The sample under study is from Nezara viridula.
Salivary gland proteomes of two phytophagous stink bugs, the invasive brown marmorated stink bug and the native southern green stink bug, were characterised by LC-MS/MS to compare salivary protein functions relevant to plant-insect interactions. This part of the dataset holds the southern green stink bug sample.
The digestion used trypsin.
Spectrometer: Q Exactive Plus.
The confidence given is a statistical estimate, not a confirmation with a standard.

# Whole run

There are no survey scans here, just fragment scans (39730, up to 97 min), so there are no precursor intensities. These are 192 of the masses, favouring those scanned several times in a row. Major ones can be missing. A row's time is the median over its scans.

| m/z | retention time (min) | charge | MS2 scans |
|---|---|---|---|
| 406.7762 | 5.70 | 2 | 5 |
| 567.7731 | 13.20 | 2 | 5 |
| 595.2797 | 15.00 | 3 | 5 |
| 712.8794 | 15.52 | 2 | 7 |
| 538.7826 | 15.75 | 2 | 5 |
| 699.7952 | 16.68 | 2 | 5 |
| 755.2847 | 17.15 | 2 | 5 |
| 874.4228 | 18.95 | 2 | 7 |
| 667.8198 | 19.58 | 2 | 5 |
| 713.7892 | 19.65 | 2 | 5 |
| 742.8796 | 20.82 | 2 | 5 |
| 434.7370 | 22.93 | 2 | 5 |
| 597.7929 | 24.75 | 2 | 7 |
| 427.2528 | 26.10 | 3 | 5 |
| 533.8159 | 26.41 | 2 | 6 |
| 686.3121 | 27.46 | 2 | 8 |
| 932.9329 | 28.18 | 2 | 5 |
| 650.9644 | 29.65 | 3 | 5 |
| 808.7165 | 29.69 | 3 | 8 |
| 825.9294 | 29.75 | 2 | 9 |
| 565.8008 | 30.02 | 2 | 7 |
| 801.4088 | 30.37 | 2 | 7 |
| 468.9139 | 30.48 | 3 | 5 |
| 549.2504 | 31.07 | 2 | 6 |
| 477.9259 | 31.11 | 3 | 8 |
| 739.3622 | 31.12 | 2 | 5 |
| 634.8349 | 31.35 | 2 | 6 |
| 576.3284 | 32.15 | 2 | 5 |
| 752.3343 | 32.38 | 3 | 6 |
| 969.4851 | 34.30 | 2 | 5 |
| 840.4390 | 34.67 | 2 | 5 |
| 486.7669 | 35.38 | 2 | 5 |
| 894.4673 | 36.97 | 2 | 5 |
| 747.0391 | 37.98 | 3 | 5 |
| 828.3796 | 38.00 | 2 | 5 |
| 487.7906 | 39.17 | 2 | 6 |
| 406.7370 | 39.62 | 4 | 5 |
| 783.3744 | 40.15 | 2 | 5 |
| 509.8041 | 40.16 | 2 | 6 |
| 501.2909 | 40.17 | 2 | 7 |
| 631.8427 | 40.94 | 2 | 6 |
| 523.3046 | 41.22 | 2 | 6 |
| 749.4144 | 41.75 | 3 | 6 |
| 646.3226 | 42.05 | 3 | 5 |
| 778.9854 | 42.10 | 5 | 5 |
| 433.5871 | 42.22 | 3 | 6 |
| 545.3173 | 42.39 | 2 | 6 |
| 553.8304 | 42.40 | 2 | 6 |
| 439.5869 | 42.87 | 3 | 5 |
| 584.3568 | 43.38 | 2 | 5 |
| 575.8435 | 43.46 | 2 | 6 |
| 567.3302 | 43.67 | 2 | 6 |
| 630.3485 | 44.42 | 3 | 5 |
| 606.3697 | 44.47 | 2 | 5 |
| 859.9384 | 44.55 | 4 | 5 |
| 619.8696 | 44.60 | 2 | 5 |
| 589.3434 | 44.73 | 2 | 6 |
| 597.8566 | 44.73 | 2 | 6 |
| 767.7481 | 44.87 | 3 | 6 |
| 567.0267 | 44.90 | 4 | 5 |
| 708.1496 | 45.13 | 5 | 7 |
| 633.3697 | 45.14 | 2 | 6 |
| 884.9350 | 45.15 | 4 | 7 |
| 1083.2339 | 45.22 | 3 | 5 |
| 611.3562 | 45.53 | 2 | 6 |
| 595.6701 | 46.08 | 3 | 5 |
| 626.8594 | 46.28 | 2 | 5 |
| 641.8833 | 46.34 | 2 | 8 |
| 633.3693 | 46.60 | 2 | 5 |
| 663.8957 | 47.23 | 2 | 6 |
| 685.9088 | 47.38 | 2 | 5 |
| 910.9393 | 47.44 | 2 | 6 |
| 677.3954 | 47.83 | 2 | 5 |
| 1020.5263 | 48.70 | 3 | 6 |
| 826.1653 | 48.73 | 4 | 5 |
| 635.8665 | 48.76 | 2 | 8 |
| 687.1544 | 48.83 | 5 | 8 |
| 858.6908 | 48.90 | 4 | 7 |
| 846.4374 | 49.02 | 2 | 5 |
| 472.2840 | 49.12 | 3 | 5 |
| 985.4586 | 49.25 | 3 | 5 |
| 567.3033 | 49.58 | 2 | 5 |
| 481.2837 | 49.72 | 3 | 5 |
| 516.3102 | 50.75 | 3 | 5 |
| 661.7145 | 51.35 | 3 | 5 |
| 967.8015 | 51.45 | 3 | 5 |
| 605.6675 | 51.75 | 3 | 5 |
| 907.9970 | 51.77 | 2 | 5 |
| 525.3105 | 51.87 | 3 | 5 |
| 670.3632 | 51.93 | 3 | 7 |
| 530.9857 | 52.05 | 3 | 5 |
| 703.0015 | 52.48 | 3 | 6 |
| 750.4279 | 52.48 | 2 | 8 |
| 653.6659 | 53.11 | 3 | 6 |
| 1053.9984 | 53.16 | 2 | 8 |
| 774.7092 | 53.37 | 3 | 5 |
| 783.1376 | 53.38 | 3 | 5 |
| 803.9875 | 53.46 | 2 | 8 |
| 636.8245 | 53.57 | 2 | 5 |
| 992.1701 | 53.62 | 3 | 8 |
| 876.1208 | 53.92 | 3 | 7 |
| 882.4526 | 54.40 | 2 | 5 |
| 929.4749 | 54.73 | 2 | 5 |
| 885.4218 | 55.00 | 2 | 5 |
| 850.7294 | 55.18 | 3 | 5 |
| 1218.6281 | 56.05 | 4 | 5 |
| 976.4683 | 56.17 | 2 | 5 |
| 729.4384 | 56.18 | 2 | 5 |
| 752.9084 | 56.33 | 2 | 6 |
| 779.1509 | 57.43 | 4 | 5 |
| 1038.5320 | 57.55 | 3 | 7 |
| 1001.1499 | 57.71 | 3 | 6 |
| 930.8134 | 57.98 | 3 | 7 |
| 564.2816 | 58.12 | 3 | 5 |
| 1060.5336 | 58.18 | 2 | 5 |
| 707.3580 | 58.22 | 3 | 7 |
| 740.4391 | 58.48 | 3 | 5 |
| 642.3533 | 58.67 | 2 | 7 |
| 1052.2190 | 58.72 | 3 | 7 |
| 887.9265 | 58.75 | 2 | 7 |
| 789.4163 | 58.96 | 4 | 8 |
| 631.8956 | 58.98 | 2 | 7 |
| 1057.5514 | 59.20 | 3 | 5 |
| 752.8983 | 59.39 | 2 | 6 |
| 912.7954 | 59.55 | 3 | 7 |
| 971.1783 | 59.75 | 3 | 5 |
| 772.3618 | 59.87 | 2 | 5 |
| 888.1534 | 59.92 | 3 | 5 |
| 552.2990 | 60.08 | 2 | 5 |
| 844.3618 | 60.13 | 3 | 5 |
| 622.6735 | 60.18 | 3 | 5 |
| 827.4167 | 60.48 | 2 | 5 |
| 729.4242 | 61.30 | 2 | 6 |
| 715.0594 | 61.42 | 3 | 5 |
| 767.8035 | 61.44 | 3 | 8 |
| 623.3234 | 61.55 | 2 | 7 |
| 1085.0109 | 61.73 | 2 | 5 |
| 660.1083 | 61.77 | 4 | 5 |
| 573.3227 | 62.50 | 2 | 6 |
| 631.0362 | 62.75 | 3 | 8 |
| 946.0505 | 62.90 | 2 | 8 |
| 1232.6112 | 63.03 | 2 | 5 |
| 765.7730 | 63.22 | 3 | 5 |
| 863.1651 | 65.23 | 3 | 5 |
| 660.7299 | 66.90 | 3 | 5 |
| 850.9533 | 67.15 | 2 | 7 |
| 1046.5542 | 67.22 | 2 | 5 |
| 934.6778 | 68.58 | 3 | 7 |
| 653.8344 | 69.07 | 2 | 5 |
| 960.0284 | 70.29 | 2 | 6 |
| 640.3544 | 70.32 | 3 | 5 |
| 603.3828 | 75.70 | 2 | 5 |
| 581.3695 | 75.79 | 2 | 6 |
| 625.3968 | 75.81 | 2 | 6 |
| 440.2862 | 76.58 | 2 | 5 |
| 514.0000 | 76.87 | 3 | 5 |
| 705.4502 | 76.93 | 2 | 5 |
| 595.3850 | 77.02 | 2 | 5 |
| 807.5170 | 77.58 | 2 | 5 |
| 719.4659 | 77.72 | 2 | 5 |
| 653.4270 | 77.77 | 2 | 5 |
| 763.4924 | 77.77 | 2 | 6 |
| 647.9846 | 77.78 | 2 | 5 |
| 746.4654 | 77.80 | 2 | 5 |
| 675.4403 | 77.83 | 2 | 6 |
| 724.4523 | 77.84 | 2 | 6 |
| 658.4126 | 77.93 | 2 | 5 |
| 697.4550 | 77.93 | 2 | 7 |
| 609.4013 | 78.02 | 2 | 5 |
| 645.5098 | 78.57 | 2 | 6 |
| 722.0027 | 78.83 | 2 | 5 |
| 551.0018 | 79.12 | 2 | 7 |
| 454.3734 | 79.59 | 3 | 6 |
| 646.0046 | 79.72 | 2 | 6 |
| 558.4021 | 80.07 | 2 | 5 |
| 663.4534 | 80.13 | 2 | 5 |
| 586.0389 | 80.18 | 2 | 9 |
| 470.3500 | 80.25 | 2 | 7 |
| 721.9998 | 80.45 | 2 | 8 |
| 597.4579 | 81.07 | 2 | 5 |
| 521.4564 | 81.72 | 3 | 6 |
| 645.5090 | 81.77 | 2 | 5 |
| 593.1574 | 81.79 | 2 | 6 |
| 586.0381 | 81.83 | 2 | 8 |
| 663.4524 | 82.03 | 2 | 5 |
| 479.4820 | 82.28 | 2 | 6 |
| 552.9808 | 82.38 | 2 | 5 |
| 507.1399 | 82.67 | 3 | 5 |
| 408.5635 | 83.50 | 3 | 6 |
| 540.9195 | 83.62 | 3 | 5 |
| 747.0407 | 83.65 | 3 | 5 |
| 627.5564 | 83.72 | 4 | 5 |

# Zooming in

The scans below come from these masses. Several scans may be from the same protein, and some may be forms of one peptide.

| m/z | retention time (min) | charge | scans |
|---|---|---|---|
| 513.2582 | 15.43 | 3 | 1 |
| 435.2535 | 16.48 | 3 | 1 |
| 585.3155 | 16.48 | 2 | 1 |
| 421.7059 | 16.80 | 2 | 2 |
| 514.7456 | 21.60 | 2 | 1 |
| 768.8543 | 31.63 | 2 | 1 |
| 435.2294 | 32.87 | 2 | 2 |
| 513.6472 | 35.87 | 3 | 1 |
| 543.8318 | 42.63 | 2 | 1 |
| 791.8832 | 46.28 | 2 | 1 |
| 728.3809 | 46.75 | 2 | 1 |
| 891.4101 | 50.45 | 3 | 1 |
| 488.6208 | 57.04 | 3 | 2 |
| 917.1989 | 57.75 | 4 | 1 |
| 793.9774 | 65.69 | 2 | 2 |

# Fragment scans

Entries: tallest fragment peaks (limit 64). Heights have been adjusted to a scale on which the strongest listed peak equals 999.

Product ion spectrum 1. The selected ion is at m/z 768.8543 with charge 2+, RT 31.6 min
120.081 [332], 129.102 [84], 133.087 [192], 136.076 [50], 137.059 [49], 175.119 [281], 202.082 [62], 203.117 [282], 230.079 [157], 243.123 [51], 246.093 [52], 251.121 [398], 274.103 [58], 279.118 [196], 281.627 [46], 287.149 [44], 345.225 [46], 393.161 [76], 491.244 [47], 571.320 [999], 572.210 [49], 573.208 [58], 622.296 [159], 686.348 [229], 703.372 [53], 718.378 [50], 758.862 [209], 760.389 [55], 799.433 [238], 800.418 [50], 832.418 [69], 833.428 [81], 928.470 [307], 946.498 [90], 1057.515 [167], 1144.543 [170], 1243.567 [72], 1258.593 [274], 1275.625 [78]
Suggested sequence: FMNSEELDPEAVR
Confidence: 99%
Fragment annotation: 571.320 = y_5; 251.121 = a_2; 120.081 = imm F; 928.470 = y_8; 175.119 = y_1; 1258.593 = y_11; 799.433 = y_7; 686.348 = y_6; 279.118 = b_2; 1144.543 = y_10; 1057.515 = y_9; 393.161 = b_3; 202.082 = NS internal; 246.093 = MN internal; 345.225 = y_3

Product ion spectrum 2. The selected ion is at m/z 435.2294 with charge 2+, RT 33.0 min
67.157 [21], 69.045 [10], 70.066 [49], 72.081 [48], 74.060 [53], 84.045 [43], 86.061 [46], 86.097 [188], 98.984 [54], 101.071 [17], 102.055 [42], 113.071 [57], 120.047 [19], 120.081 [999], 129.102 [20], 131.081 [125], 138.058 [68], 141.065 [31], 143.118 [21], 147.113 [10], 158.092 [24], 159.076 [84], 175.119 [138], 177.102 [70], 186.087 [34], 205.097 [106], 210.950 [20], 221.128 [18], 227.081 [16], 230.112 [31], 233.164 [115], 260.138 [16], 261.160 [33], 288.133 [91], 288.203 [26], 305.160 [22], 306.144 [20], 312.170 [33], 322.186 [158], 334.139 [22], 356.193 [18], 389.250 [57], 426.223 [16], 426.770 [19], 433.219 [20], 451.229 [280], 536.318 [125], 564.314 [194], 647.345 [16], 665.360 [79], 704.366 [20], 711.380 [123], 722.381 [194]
Suggested sequence: FGEFTLR
Confidence: 99%
Fragment annotation: 120.081 = imm F; 722.381 = y_6; 86.097 = imm L/I; 175.119 = y_1; 536.318 = y_4; 205.097 = b_2; 665.360 = y_5; 177.102 = a_2; 389.250 = y_3; 74.060 = imm T; 84.045 = imm E-18; 102.055 = imm E; 288.203 = y_2; 158.092 = y_1-17; 334.139 = b_3; 306.144 = a_3; 704.366 = y_6-18; 647.345 = y_5-18; 426.223 = precursor-18^2+

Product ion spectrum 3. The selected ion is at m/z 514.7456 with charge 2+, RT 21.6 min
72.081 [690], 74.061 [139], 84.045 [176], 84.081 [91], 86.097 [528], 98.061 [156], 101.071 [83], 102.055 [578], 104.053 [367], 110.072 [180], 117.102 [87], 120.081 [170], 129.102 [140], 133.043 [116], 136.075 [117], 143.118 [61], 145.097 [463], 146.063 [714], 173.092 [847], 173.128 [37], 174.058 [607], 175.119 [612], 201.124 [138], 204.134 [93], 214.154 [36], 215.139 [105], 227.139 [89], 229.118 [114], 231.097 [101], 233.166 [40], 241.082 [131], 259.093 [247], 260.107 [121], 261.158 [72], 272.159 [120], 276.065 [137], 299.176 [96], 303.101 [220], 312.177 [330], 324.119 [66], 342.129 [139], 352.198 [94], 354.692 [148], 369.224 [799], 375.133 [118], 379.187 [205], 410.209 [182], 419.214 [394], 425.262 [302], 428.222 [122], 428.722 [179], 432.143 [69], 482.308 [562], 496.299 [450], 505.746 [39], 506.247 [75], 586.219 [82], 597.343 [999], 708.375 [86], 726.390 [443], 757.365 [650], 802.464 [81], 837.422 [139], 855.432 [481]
Suggested sequence: [Acetyl]-MEETALHR
Confidence: 99%
Fragment annotation: 597.343 = y_5; 146.063 = a_1; 175.119 = y_1; 174.058 = b_1; 102.055 = imm E; 86.097 = imm L/I; 855.432 = y_7; 496.299 = y_4; 726.390 = y_6; 419.214 = y_7-18^2+; 104.053 = imm M; 312.177 = y_2; 425.262 = y_3; 259.093 = EE internal; 303.101 = b_2; 110.072 = imm H; 84.045 = imm E-18; 354.692 = y_6-18^2+; 837.422 = y_7-18; 74.061 = imm T; 241.082 = EE-18 internal; 428.222 = y_7^2+; 231.097 = ET internal; 299.176 = y_5^2+; 708.375 = y_6-18; 586.219 = b_5-18; 432.143 = b_3; 505.746 = precursor-18^2+
Probable co-eluting peptide: TAVC[Carbamidomethyl]DIPPR/2 at m/z 514.76, with 173.092 = b_2; 272.159 = b_3; 369.224 = y_3; 482.308 = y_4; 757.365 = y_6

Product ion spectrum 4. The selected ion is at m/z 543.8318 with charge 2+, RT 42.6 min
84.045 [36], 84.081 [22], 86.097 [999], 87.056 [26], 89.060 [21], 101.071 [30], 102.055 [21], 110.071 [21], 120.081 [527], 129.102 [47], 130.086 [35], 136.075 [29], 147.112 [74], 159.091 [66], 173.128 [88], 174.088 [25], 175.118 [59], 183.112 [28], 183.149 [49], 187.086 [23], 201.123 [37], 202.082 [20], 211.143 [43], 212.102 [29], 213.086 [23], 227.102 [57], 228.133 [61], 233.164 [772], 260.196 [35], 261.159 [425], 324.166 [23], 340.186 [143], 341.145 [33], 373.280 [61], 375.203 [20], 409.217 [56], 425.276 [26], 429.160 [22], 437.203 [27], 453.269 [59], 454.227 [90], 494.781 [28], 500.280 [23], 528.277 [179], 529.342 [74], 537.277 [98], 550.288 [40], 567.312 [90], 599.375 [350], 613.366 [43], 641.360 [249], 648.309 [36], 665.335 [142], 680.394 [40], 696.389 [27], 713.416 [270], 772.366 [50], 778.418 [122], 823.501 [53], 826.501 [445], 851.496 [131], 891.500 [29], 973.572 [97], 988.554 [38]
Suggested sequence: LFINPELIK
Confidence: 99%
Fragment annotation: 86.097 = imm L/I; 233.164 = a_2; 120.081 = imm F; 826.501 = y_7; 261.159 = b_2; 599.375 = y_5; 713.416 = y_6; 340.186 = PEL internal; 973.572 = y_8; 454.227 = INPE internal; 147.112 = y_1; 373.280 = y_3; 228.133 = IN internal; 453.269 = PELI internal; 227.102 = PE internal; 129.102 = y_1-18; 84.045 = imm E-18; 130.086 = y_1-17; 260.196 = y_2; 341.145 = NPE internal; 212.102 = NP internal; 696.389 = y_6-17; 87.056 = imm N; 84.081 = imm K-17; 102.055 = imm E; 375.203 = FIN internal

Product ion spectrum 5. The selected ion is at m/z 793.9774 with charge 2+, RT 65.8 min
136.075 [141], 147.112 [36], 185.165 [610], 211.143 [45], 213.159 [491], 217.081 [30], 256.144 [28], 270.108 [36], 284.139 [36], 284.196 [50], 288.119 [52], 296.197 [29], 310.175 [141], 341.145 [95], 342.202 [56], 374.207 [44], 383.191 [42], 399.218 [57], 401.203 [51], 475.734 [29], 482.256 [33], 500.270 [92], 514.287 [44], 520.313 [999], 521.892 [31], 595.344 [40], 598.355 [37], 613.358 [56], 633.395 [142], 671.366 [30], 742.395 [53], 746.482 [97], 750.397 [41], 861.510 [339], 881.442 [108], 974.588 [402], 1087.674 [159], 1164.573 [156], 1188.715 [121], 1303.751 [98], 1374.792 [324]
Suggested sequence: VLADTLLDLLPLYK
Confidence: 99%
Fragment annotation: 520.313 = y_4; 185.165 = a_2; 213.159 = b_2; 974.588 = y_8; 861.510 = y_7; 1374.792 = y_12; 1087.674 = y_9; 633.395 = y_5; 310.175 = y_2; 136.075 = imm Y; 1188.715 = y_10; 1303.751 = y_11; 746.482 = y_6; 500.270 = b_5; 399.218 = b_4; 613.358 = b_6; 342.202 = LLD internal; 288.119 = ADT internal; 401.203 = LADT internal; 284.196 = b_3; 211.143 = LP internal; 374.207 = PLY internal; 595.344 = b_6-18; 270.108 = ADT-18 internal; 147.112 = y_1; 482.256 = b_5-18; 217.081 = DT internal
Probable co-eluting peptide: IVGGTVALPNEYPWMVMLTMR/3 at m/z 793.41, with 598.355 = b_7; 750.397 = y_6; 881.442 = y_7; 1164.573 = y_9

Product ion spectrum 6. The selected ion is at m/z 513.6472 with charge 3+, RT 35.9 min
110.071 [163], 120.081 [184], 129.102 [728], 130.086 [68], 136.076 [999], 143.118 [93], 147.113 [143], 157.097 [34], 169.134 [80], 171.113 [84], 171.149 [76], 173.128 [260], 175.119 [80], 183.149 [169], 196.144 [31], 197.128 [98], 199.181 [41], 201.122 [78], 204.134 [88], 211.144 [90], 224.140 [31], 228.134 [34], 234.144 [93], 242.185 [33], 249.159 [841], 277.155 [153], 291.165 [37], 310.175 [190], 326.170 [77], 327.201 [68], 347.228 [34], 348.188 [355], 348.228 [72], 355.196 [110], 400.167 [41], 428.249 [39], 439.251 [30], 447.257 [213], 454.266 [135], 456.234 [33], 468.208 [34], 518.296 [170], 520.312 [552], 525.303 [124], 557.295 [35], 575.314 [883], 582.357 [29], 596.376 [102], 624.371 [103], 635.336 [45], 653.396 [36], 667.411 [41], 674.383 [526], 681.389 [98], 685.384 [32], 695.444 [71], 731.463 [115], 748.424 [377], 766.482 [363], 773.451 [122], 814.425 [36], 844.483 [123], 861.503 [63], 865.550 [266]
Suggested sequence: IKPGSLVAVVGAVGSGK
Confidence: 99%
Fragment annotation: 575.314 = y_7; 129.102 = y_1-18; 520.312 = y_12-17^2+; 674.383 = y_8; 766.482 = b_8; 348.188 = y_4; 865.550 = b_9; 173.128 = SL-28 internal; 447.257 = y_5; 518.296 = y_6; 147.113 = y_1; 454.266 = PGSLV internal; 525.303 = PGSLVA internal; 844.483 = y_10; 773.451 = y_9; 355.196 = PGSL internal; 596.376 = b_6; 143.118 = VA-28 internal; 204.134 = y_2; 171.113 = VA internal; 201.122 = SL internal; 348.228 = b_7^2+; 695.444 = b_7; 130.086 = y_1-17; 327.201 = AVVG internal; 291.165 = y_3; 228.134 = VGA internal; 157.097 = VG internal; 242.185 = b_2

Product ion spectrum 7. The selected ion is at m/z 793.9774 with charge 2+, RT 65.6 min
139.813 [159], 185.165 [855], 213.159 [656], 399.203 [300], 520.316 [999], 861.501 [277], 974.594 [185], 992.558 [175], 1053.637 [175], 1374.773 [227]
Same precursor as scan 5 and at about the same time. Shared peaks include scan 5's b_2, y_4, y_7, y_8 and y_12.
Suggested sequence: VLADTLLDLLPLYK
Confidence: 90%
Fragment annotation: 520.316 = y_4; 185.165 = a_2; 213.159 = b_2; 861.501 = y_7; 1374.773 = y_12; 974.594 = y_8

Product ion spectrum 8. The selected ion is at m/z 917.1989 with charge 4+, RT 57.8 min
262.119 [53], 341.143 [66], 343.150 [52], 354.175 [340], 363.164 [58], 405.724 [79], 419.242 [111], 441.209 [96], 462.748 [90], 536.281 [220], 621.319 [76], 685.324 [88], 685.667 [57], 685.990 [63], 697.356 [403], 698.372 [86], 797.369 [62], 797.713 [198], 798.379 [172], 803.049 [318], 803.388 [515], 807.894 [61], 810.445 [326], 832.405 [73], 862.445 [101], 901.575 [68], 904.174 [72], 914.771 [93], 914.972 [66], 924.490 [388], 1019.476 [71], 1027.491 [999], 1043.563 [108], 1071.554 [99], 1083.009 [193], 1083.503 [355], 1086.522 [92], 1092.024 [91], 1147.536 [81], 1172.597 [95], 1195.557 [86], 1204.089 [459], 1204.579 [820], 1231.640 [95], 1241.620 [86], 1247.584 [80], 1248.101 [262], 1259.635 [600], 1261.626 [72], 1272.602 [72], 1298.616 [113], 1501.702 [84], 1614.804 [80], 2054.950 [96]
Suggested sequence: TDRPAGVINFTSPQQPNEVLNDWSHNLTDLMR
Confidence: 90%
Fragment annotation: 1027.491 = y_17^2+; 1259.635 = b_12; 803.388 = y_20^3+ isotope; 1204.089 = y_20^2+; 697.356 = b_7; 924.490 = b_9; 1083.503 = y_18-17^2+ isotope; 354.175 = PQQ internal; 810.445 = b_8; 803.049 = y_20^3+; 536.281 = b_10^2+; 1083.009 = y_18-17^2+; 798.379 = b_15-17^2+; 419.242 = y_3; 1043.563 = a_10; 862.445 = y_7; 1071.554 = b_10; 441.209 = SPQQ internal; 1172.597 = b_11; 1231.640 = a_12; 914.771 = y_23^3+; 1086.522 = y_9; 462.748 = b_9^2+; 685.324 = y_17^3+; 1195.557 = y_20-17^2+; 1241.620 = b_12-18; 1501.702 = y_12; 1247.584 = y_21^2+; 405.724 = b_8^2+; 621.319 = b_12-18^2+; 1272.602 = y_10; 341.143 = PNE internal; 807.894 = y_13^2+; 363.164 = NFT internal; 262.119 = NF internal

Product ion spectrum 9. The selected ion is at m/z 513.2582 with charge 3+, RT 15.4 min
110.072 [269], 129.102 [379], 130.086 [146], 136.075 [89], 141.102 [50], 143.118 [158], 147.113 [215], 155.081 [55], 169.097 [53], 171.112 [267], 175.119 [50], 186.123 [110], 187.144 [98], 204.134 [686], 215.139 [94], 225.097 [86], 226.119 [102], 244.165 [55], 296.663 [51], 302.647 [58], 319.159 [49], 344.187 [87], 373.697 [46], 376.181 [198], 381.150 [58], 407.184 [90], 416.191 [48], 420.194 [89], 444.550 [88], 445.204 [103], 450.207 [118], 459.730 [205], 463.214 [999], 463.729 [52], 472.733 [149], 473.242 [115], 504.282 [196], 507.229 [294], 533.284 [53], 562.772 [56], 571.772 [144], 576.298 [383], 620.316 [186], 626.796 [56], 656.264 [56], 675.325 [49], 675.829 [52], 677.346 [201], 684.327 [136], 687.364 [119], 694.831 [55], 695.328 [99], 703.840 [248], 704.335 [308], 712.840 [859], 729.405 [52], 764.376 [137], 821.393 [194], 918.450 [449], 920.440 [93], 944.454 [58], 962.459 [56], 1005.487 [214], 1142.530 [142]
Suggested sequence: IGPQHSPGSTLSGDGK
Confidence: 99%
Fragment annotation: 463.214 = y_5; 712.840 = y_15^2+; 204.134 = y_2; 918.450 = y_10; 576.298 = y_6; 129.102 = y_1-18; 704.335 = y_15-17^2+; 110.072 = imm H; 171.112 = b_2; 703.840 = y_15-18^2+; 147.113 = y_1; 1005.487 = y_11; 459.730 = y_10^2+; 677.346 = y_7; 376.181 = y_4; 821.393 = y_9; 620.316 = b_6; 143.118 = a_2; 472.733 = b_10-18^2+; 130.086 = y_1-17; 571.772 = y_12^2+; 1142.530 = y_12; 764.376 = y_8; 684.327 = y_14^2+; 450.207 = PQHS internal; 186.123 = y_2-18; 445.204 = y_5-18; 226.119 = PQ internal; 187.144 = TL-28 internal; 215.139 = TL internal; 225.097 = HS internal; 944.454 = b_10-18; 962.459 = b_10; 626.796 = y_13-18^2+; 562.772 = y_12-18^2+; 155.081 = GP internal; 533.284 = b_5; 675.829 = y_14-18^2+ isotope; 319.159 = y_3; 675.325 = y_14-18^2+

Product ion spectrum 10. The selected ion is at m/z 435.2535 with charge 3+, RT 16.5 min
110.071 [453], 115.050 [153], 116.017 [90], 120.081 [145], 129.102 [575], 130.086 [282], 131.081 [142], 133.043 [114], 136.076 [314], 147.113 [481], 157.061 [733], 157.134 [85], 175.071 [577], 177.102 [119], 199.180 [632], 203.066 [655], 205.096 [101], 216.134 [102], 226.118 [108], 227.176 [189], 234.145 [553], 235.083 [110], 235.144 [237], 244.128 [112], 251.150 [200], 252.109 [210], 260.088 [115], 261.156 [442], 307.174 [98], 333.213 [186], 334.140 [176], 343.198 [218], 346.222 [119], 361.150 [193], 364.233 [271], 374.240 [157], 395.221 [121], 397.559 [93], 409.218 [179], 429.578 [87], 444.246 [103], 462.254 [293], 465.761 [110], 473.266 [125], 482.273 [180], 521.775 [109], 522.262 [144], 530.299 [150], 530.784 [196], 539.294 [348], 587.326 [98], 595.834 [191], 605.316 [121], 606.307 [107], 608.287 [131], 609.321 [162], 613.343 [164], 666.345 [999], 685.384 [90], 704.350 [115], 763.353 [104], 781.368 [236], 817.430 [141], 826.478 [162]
Suggested sequence: LLNHTTHLINK
Confidence: 99%
Fragment annotation: 199.180 = a_2; 129.102 = y_1-18; 147.113 = y_1; 110.071 = imm H; 261.156 = y_2; 539.294 = y_9^2+; 130.086 = y_1-17; 364.233 = HLI internal; 530.784 = y_9-17^2+; 595.834 = y_10^2+; 227.176 = b_2; 482.273 = y_8^2+; 409.218 = b_7^2+; 826.478 = y_7; 374.240 = y_3; 131.081 = y_2^2+; 817.430 = b_7; 473.266 = y_8-18^2+; 244.128 = y_2-17; 465.761 = b_8^2+; 587.326 = y_10-17^2+; 397.559 = y_10^3+; 429.578 = precursor-17^3+

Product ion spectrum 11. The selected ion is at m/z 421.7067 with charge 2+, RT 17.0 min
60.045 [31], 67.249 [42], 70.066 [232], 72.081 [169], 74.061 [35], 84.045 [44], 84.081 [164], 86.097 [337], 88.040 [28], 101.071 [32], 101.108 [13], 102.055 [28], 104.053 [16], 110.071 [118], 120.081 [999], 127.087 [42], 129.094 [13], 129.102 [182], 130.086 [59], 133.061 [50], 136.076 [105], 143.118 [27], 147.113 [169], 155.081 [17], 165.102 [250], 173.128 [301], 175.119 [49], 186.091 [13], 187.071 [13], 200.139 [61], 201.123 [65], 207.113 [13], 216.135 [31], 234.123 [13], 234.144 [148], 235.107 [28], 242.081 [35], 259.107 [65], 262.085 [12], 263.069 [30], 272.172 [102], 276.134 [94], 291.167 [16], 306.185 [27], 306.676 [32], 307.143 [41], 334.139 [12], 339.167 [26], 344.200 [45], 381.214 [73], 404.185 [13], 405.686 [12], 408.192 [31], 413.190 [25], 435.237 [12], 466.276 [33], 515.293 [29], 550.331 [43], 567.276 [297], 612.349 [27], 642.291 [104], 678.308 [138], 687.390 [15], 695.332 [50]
Suggested sequence: FQGEFSK
Confidence: 90%
Fragment annotation: 120.081 = imm F; 567.276 = y_5; 129.102 = y_1-18; 147.113 = y_1; 84.081 = imm K-17; 234.144 = y_2; 678.308 = y_6-17; 276.134 = b_2; 381.214 = y_3; 259.107 = b_2-17; 130.086 = y_1-17; 695.332 = y_6; 84.045 = imm E-18; 101.071 = imm Q; 60.045 = imm S; 216.135 = y_2-18; 102.055 = imm E; 235.107 = FS internal; 339.167 = y_6-18^2+; 413.190 = precursor-17^2+; 101.108 = imm K; 187.071 = GE internal; 207.113 = FS-28 internal; 334.139 = GEF internal

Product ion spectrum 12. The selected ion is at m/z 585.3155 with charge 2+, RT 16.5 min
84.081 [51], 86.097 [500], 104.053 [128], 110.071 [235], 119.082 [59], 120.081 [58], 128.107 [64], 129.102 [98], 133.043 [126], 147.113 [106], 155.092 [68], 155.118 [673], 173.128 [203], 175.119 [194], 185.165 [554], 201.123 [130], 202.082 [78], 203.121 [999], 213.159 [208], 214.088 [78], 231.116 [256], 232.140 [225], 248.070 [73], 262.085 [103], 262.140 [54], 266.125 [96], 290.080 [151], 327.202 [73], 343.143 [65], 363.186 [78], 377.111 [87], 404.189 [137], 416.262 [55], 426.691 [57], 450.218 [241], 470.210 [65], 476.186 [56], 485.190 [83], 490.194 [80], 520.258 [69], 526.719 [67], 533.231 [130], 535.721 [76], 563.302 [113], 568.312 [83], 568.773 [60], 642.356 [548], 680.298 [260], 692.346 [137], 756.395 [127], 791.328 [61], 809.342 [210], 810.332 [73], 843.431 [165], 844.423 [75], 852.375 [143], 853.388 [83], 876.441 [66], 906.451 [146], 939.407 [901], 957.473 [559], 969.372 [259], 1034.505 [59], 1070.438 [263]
Suggested sequence: IVNSNPELQR
Confidence: 99%
Fragment annotation: 957.473 = y_8; 185.165 = a_2; 642.356 = y_5; 86.097 = imm L/I; 213.159 = b_2; 175.119 = y_1; 843.431 = y_7; 756.395 = y_6; 327.202 = b_3; 520.258 = y_9-17^2+; 416.262 = y_3
Probable co-eluting peptide: VMSC[Carbamidomethyl]EISTDK/2 at m/z 585.27, with 147.113 = y_1; 231.116 = b_2; 262.140 = y_2; 363.186 = y_3; 450.218 = y_4; 563.302 = y_5; 692.346 = y_6; 852.375 = y_7; 939.407 = y_8

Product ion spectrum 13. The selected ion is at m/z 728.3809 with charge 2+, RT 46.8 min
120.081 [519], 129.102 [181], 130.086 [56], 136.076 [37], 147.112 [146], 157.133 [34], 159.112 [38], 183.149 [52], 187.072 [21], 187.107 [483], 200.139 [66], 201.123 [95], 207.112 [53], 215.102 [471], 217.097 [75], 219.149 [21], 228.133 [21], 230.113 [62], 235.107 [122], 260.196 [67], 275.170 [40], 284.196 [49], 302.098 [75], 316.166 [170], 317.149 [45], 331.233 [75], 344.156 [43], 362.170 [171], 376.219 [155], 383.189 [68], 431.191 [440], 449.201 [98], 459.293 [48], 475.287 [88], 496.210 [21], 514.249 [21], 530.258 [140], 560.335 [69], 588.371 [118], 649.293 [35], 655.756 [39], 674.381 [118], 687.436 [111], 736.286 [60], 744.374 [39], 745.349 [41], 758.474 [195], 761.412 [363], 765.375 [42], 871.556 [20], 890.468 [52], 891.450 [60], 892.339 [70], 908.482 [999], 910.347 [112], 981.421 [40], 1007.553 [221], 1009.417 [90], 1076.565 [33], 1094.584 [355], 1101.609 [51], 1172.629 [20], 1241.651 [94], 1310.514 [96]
Suggested sequence: DVFSVFSNTQALK
Confidence: 99%
Fragment annotation: 908.482 = y_8; 120.081 = imm F; 187.107 = a_2; 215.102 = b_2; 431.191 = b_4-18; 761.412 = y_7; 1094.584 = y_10; 1007.553 = y_9; 129.102 = y_1-18; 362.170 = b_3; 147.112 = y_1; 530.258 = b_5-18; 235.107 = FS internal; 674.381 = y_6; 449.201 = b_4; 1241.651 = y_11; 331.233 = y_3; 217.097 = FS-18 internal; 560.335 = y_5; 260.196 = y_2; 230.113 = TQ internal; 891.450 = y_8-17; 130.086 = y_1-17; 207.112 = FS-28 internal; 890.468 = y_8-18; 459.293 = y_4; 344.156 = b_3-18; 1076.565 = y_10-18
Probable co-eluting peptide: GYRDEDSSVADDIAVLVTQK/3 at m/z 727.69, with 275.170 = y_2; 376.219 = y_3; 475.287 = y_4; 588.371 = y_5; 687.436 = y_6; 736.286 = b_6; 758.474 = y_7; 871.556 = y_8; 910.347 = b_8; 1009.417 = b_9; 1101.609 = y_10; 1310.514 = b_12

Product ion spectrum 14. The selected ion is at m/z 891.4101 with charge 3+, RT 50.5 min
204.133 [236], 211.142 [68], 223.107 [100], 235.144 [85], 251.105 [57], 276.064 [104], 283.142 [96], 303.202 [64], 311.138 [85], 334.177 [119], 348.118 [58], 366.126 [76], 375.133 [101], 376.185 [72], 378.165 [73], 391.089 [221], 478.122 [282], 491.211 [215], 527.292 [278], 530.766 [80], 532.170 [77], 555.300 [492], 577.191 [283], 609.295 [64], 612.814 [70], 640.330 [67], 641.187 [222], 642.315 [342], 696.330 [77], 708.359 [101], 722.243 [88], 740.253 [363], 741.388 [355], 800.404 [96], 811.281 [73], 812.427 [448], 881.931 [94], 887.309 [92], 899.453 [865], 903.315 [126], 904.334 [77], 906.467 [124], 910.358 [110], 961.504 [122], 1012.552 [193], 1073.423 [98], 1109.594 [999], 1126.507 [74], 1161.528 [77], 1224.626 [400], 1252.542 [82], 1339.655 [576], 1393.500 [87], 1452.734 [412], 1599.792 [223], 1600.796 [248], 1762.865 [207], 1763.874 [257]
Suggested sequence: AVYSDC[Carbamidomethyl]DVYFLDDPLSAVDSHVGK
Confidence: 99%
Fragment annotation: 1109.594 = y_11; 899.453 = y_9; 1339.655 = y_13; 555.300 = y_11^2+; 812.427 = y_8; 1452.734 = y_14; 1224.626 = y_12; 741.388 = y_7; 642.315 = y_6; 478.122 = SDC[Carbamidomethyl]D internal; 527.292 = y_5; 1763.874 = y_16 isotope; 1600.796 = y_15 isotope; 204.133 = y_2; 1599.792 = y_15; 391.089 = DC[Carbamidomethyl]D internal; 491.211 = FLDD internal; 1762.865 = y_16; 1012.552 = y_10; 334.177 = b_3; 910.358 = b_8; 276.064 = DC[Carbamidomethyl] internal; 375.133 = C[Carbamidomethyl]DV internal; 223.107 = YS-28 internal; 1073.423 = b_9; 800.404 = y_15^2+; 283.142 = YF-28 internal; 881.931 = y_16^2+; 311.138 = YF internal; 1161.528 = y_21-17^2+; 1126.507 = y_20^2+; 378.165 = DVY internal; 811.281 = b_7; 376.185 = FLD internal; 612.814 = y_12^2+; 211.142 = PL internal; 303.202 = y_3; 251.105 = YS internal

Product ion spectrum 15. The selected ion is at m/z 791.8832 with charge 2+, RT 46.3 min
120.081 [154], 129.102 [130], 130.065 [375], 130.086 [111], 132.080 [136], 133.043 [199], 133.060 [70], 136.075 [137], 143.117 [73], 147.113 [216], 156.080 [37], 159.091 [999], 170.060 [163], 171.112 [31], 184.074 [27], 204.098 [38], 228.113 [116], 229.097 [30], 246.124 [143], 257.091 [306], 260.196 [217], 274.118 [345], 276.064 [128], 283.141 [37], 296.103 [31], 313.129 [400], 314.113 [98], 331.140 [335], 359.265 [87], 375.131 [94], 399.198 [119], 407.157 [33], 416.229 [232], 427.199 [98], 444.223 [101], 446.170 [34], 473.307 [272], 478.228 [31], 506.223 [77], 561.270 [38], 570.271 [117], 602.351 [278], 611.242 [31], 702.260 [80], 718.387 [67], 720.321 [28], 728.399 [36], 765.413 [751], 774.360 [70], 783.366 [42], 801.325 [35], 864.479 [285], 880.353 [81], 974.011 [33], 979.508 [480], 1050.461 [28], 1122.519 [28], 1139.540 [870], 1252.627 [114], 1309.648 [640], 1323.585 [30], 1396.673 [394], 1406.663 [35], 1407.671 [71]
Suggested sequence: WSGLC[Carbamidomethyl]DVYENVLK
Confidence: 99%
Fragment annotation: 159.091 = imm W; 1139.540 = y_9; 765.413 = y_6; 1309.648 = y_11; 979.508 = y_8; 313.129 = b_3-18; 1396.673 = y_12; 274.118 = b_2; 331.140 = b_3; 864.479 = y_7; 602.351 = y_5; 473.307 = y_4; 416.229 = a_4; 260.196 = y_2; 147.113 = y_1; 133.043 = imm C(cam); 246.124 = a_2; 136.075 = imm Y; 129.102 = y_1-18; 276.064 = C[Carbamidomethyl]D internal; 570.271 = y_9^2+; 1252.627 = y_10; 130.086 = y_1-17; 444.223 = b_4; 375.131 = C[Carbamidomethyl]DV internal; 359.265 = y_3; 506.223 = VYEN internal; 143.117 = GL-28 internal; 783.366 = precursor-17^2+; 561.270 = y_9-18^2+; 446.170 = GLC[Carbamidomethyl]D internal; 407.157 = YEN internal; 171.112 = GL internal; 1122.519 = y_9-17

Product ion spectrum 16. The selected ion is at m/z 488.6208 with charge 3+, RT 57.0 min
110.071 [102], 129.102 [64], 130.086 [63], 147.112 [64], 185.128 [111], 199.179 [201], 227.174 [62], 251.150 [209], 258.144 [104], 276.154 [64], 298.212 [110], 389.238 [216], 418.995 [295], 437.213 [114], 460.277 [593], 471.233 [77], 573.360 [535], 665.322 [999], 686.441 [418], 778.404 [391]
Suggested sequence: LHDALDILLALEK
Confidence: 99%
Fragment annotation: 665.322 = b_6; 460.277 = y_4; 573.360 = y_5; 686.441 = y_6; 778.404 = b_7; 389.238 = y_3; 251.150 = b_2; 199.179 = IL-28 internal; 437.213 = b_4; 185.128 = AL internal; 298.212 = LLA internal; 258.144 = y_2-18; 110.071 = imm H; 129.102 = y_1-18; 276.154 = y_2; 147.112 = y_1; 130.086 = y_1-17; 227.174 = IL internal

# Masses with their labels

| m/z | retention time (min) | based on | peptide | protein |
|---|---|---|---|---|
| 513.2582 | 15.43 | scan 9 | IGPQHSPGSTLSGDGK | Ras-related protein Rab-2A (A0A9P0MWL5) |
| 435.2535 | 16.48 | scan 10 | LLNHTTHLINK | PCI domain-containing protein (A0A9P0MJS3) |
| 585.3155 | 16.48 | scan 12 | IVNSNPELQR | ABC-type glutathione-S-conjugate transporter (A0A9P0MR34) |
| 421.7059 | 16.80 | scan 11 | FQGEFSK | RRM domain-containing protein (A0A9P0HRI9) |
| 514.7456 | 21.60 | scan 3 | [Acetyl]-MEETALHR | ABC-type glutathione-S-conjugate transporter (A0A9P0MR34) |
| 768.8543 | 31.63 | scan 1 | FMNSEELDPEAVR | ABC-type glutathione-S-conjugate transporter (A0A9P0MR34) |
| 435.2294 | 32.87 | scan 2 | FGEFTLR | RRM domain-containing protein (A0A9P0HRI9) |
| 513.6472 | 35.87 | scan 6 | IKPGSLVAVVGAVGSGK | ABC-type glutathione-S-conjugate transporter (A0A9P0MR34) |
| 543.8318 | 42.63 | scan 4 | LFINPELIK | PCI domain-containing protein (A0A9P0MJS3) |
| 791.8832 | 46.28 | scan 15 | WSGLC[Carbamidomethyl]DVYENVLK | PCI domain-containing protein (A0A9P0MJS3) |
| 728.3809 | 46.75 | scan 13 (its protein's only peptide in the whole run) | DVFSVFSNTQALK | Adenine phosphoribosyltransferase (A0A9P0H3G3) (rests on one peptide) |
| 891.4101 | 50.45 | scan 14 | AVYSDC[Carbamidomethyl]DVYFLDDPLSAVDSHVGK | ABC-type glutathione-S-conjugate transporter (A0A9P0MR34) |
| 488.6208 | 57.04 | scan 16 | LHDALDILLALEK | PCI domain-containing protein (A0A9P0MJS3) |
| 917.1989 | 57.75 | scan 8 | TDRPAGVINFTSPQQPNEVLNDWSHNLTDLMR | PCI domain-containing protein (A0A9P0MJS3) |
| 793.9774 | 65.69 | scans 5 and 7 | VLADTLLDLLPLYK | PCI domain-containing protein (A0A9P0MJS3) |

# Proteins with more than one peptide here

- Scans 1, 3, 6, 12 and 14: 5 peptides of ABC-type glutathione-S-conjugate transporter (NEZAVI_LOCUS10814, A0A9P0MR34). These scans cover residues 1-8, 601-613, 646-662, 759-782 and 867-876 of its 1505 residues.
- Scans 2 and 11: 2 peptides of RRM domain-containing protein (NEZAVI_LOCUS14438, A0A9P0HRI9). These scans cover residues 267-273 and 415-421 of its 452 residues.
- Scans 4, 5, 7, 8, 10, 15 and 16: 6 peptides of PCI domain-containing protein (NEZAVI_LOCUS6832, A0A9P0MJS3). These scans cover residues 39-51, 289-302, 307-328 and 406-448 of its 462 residues.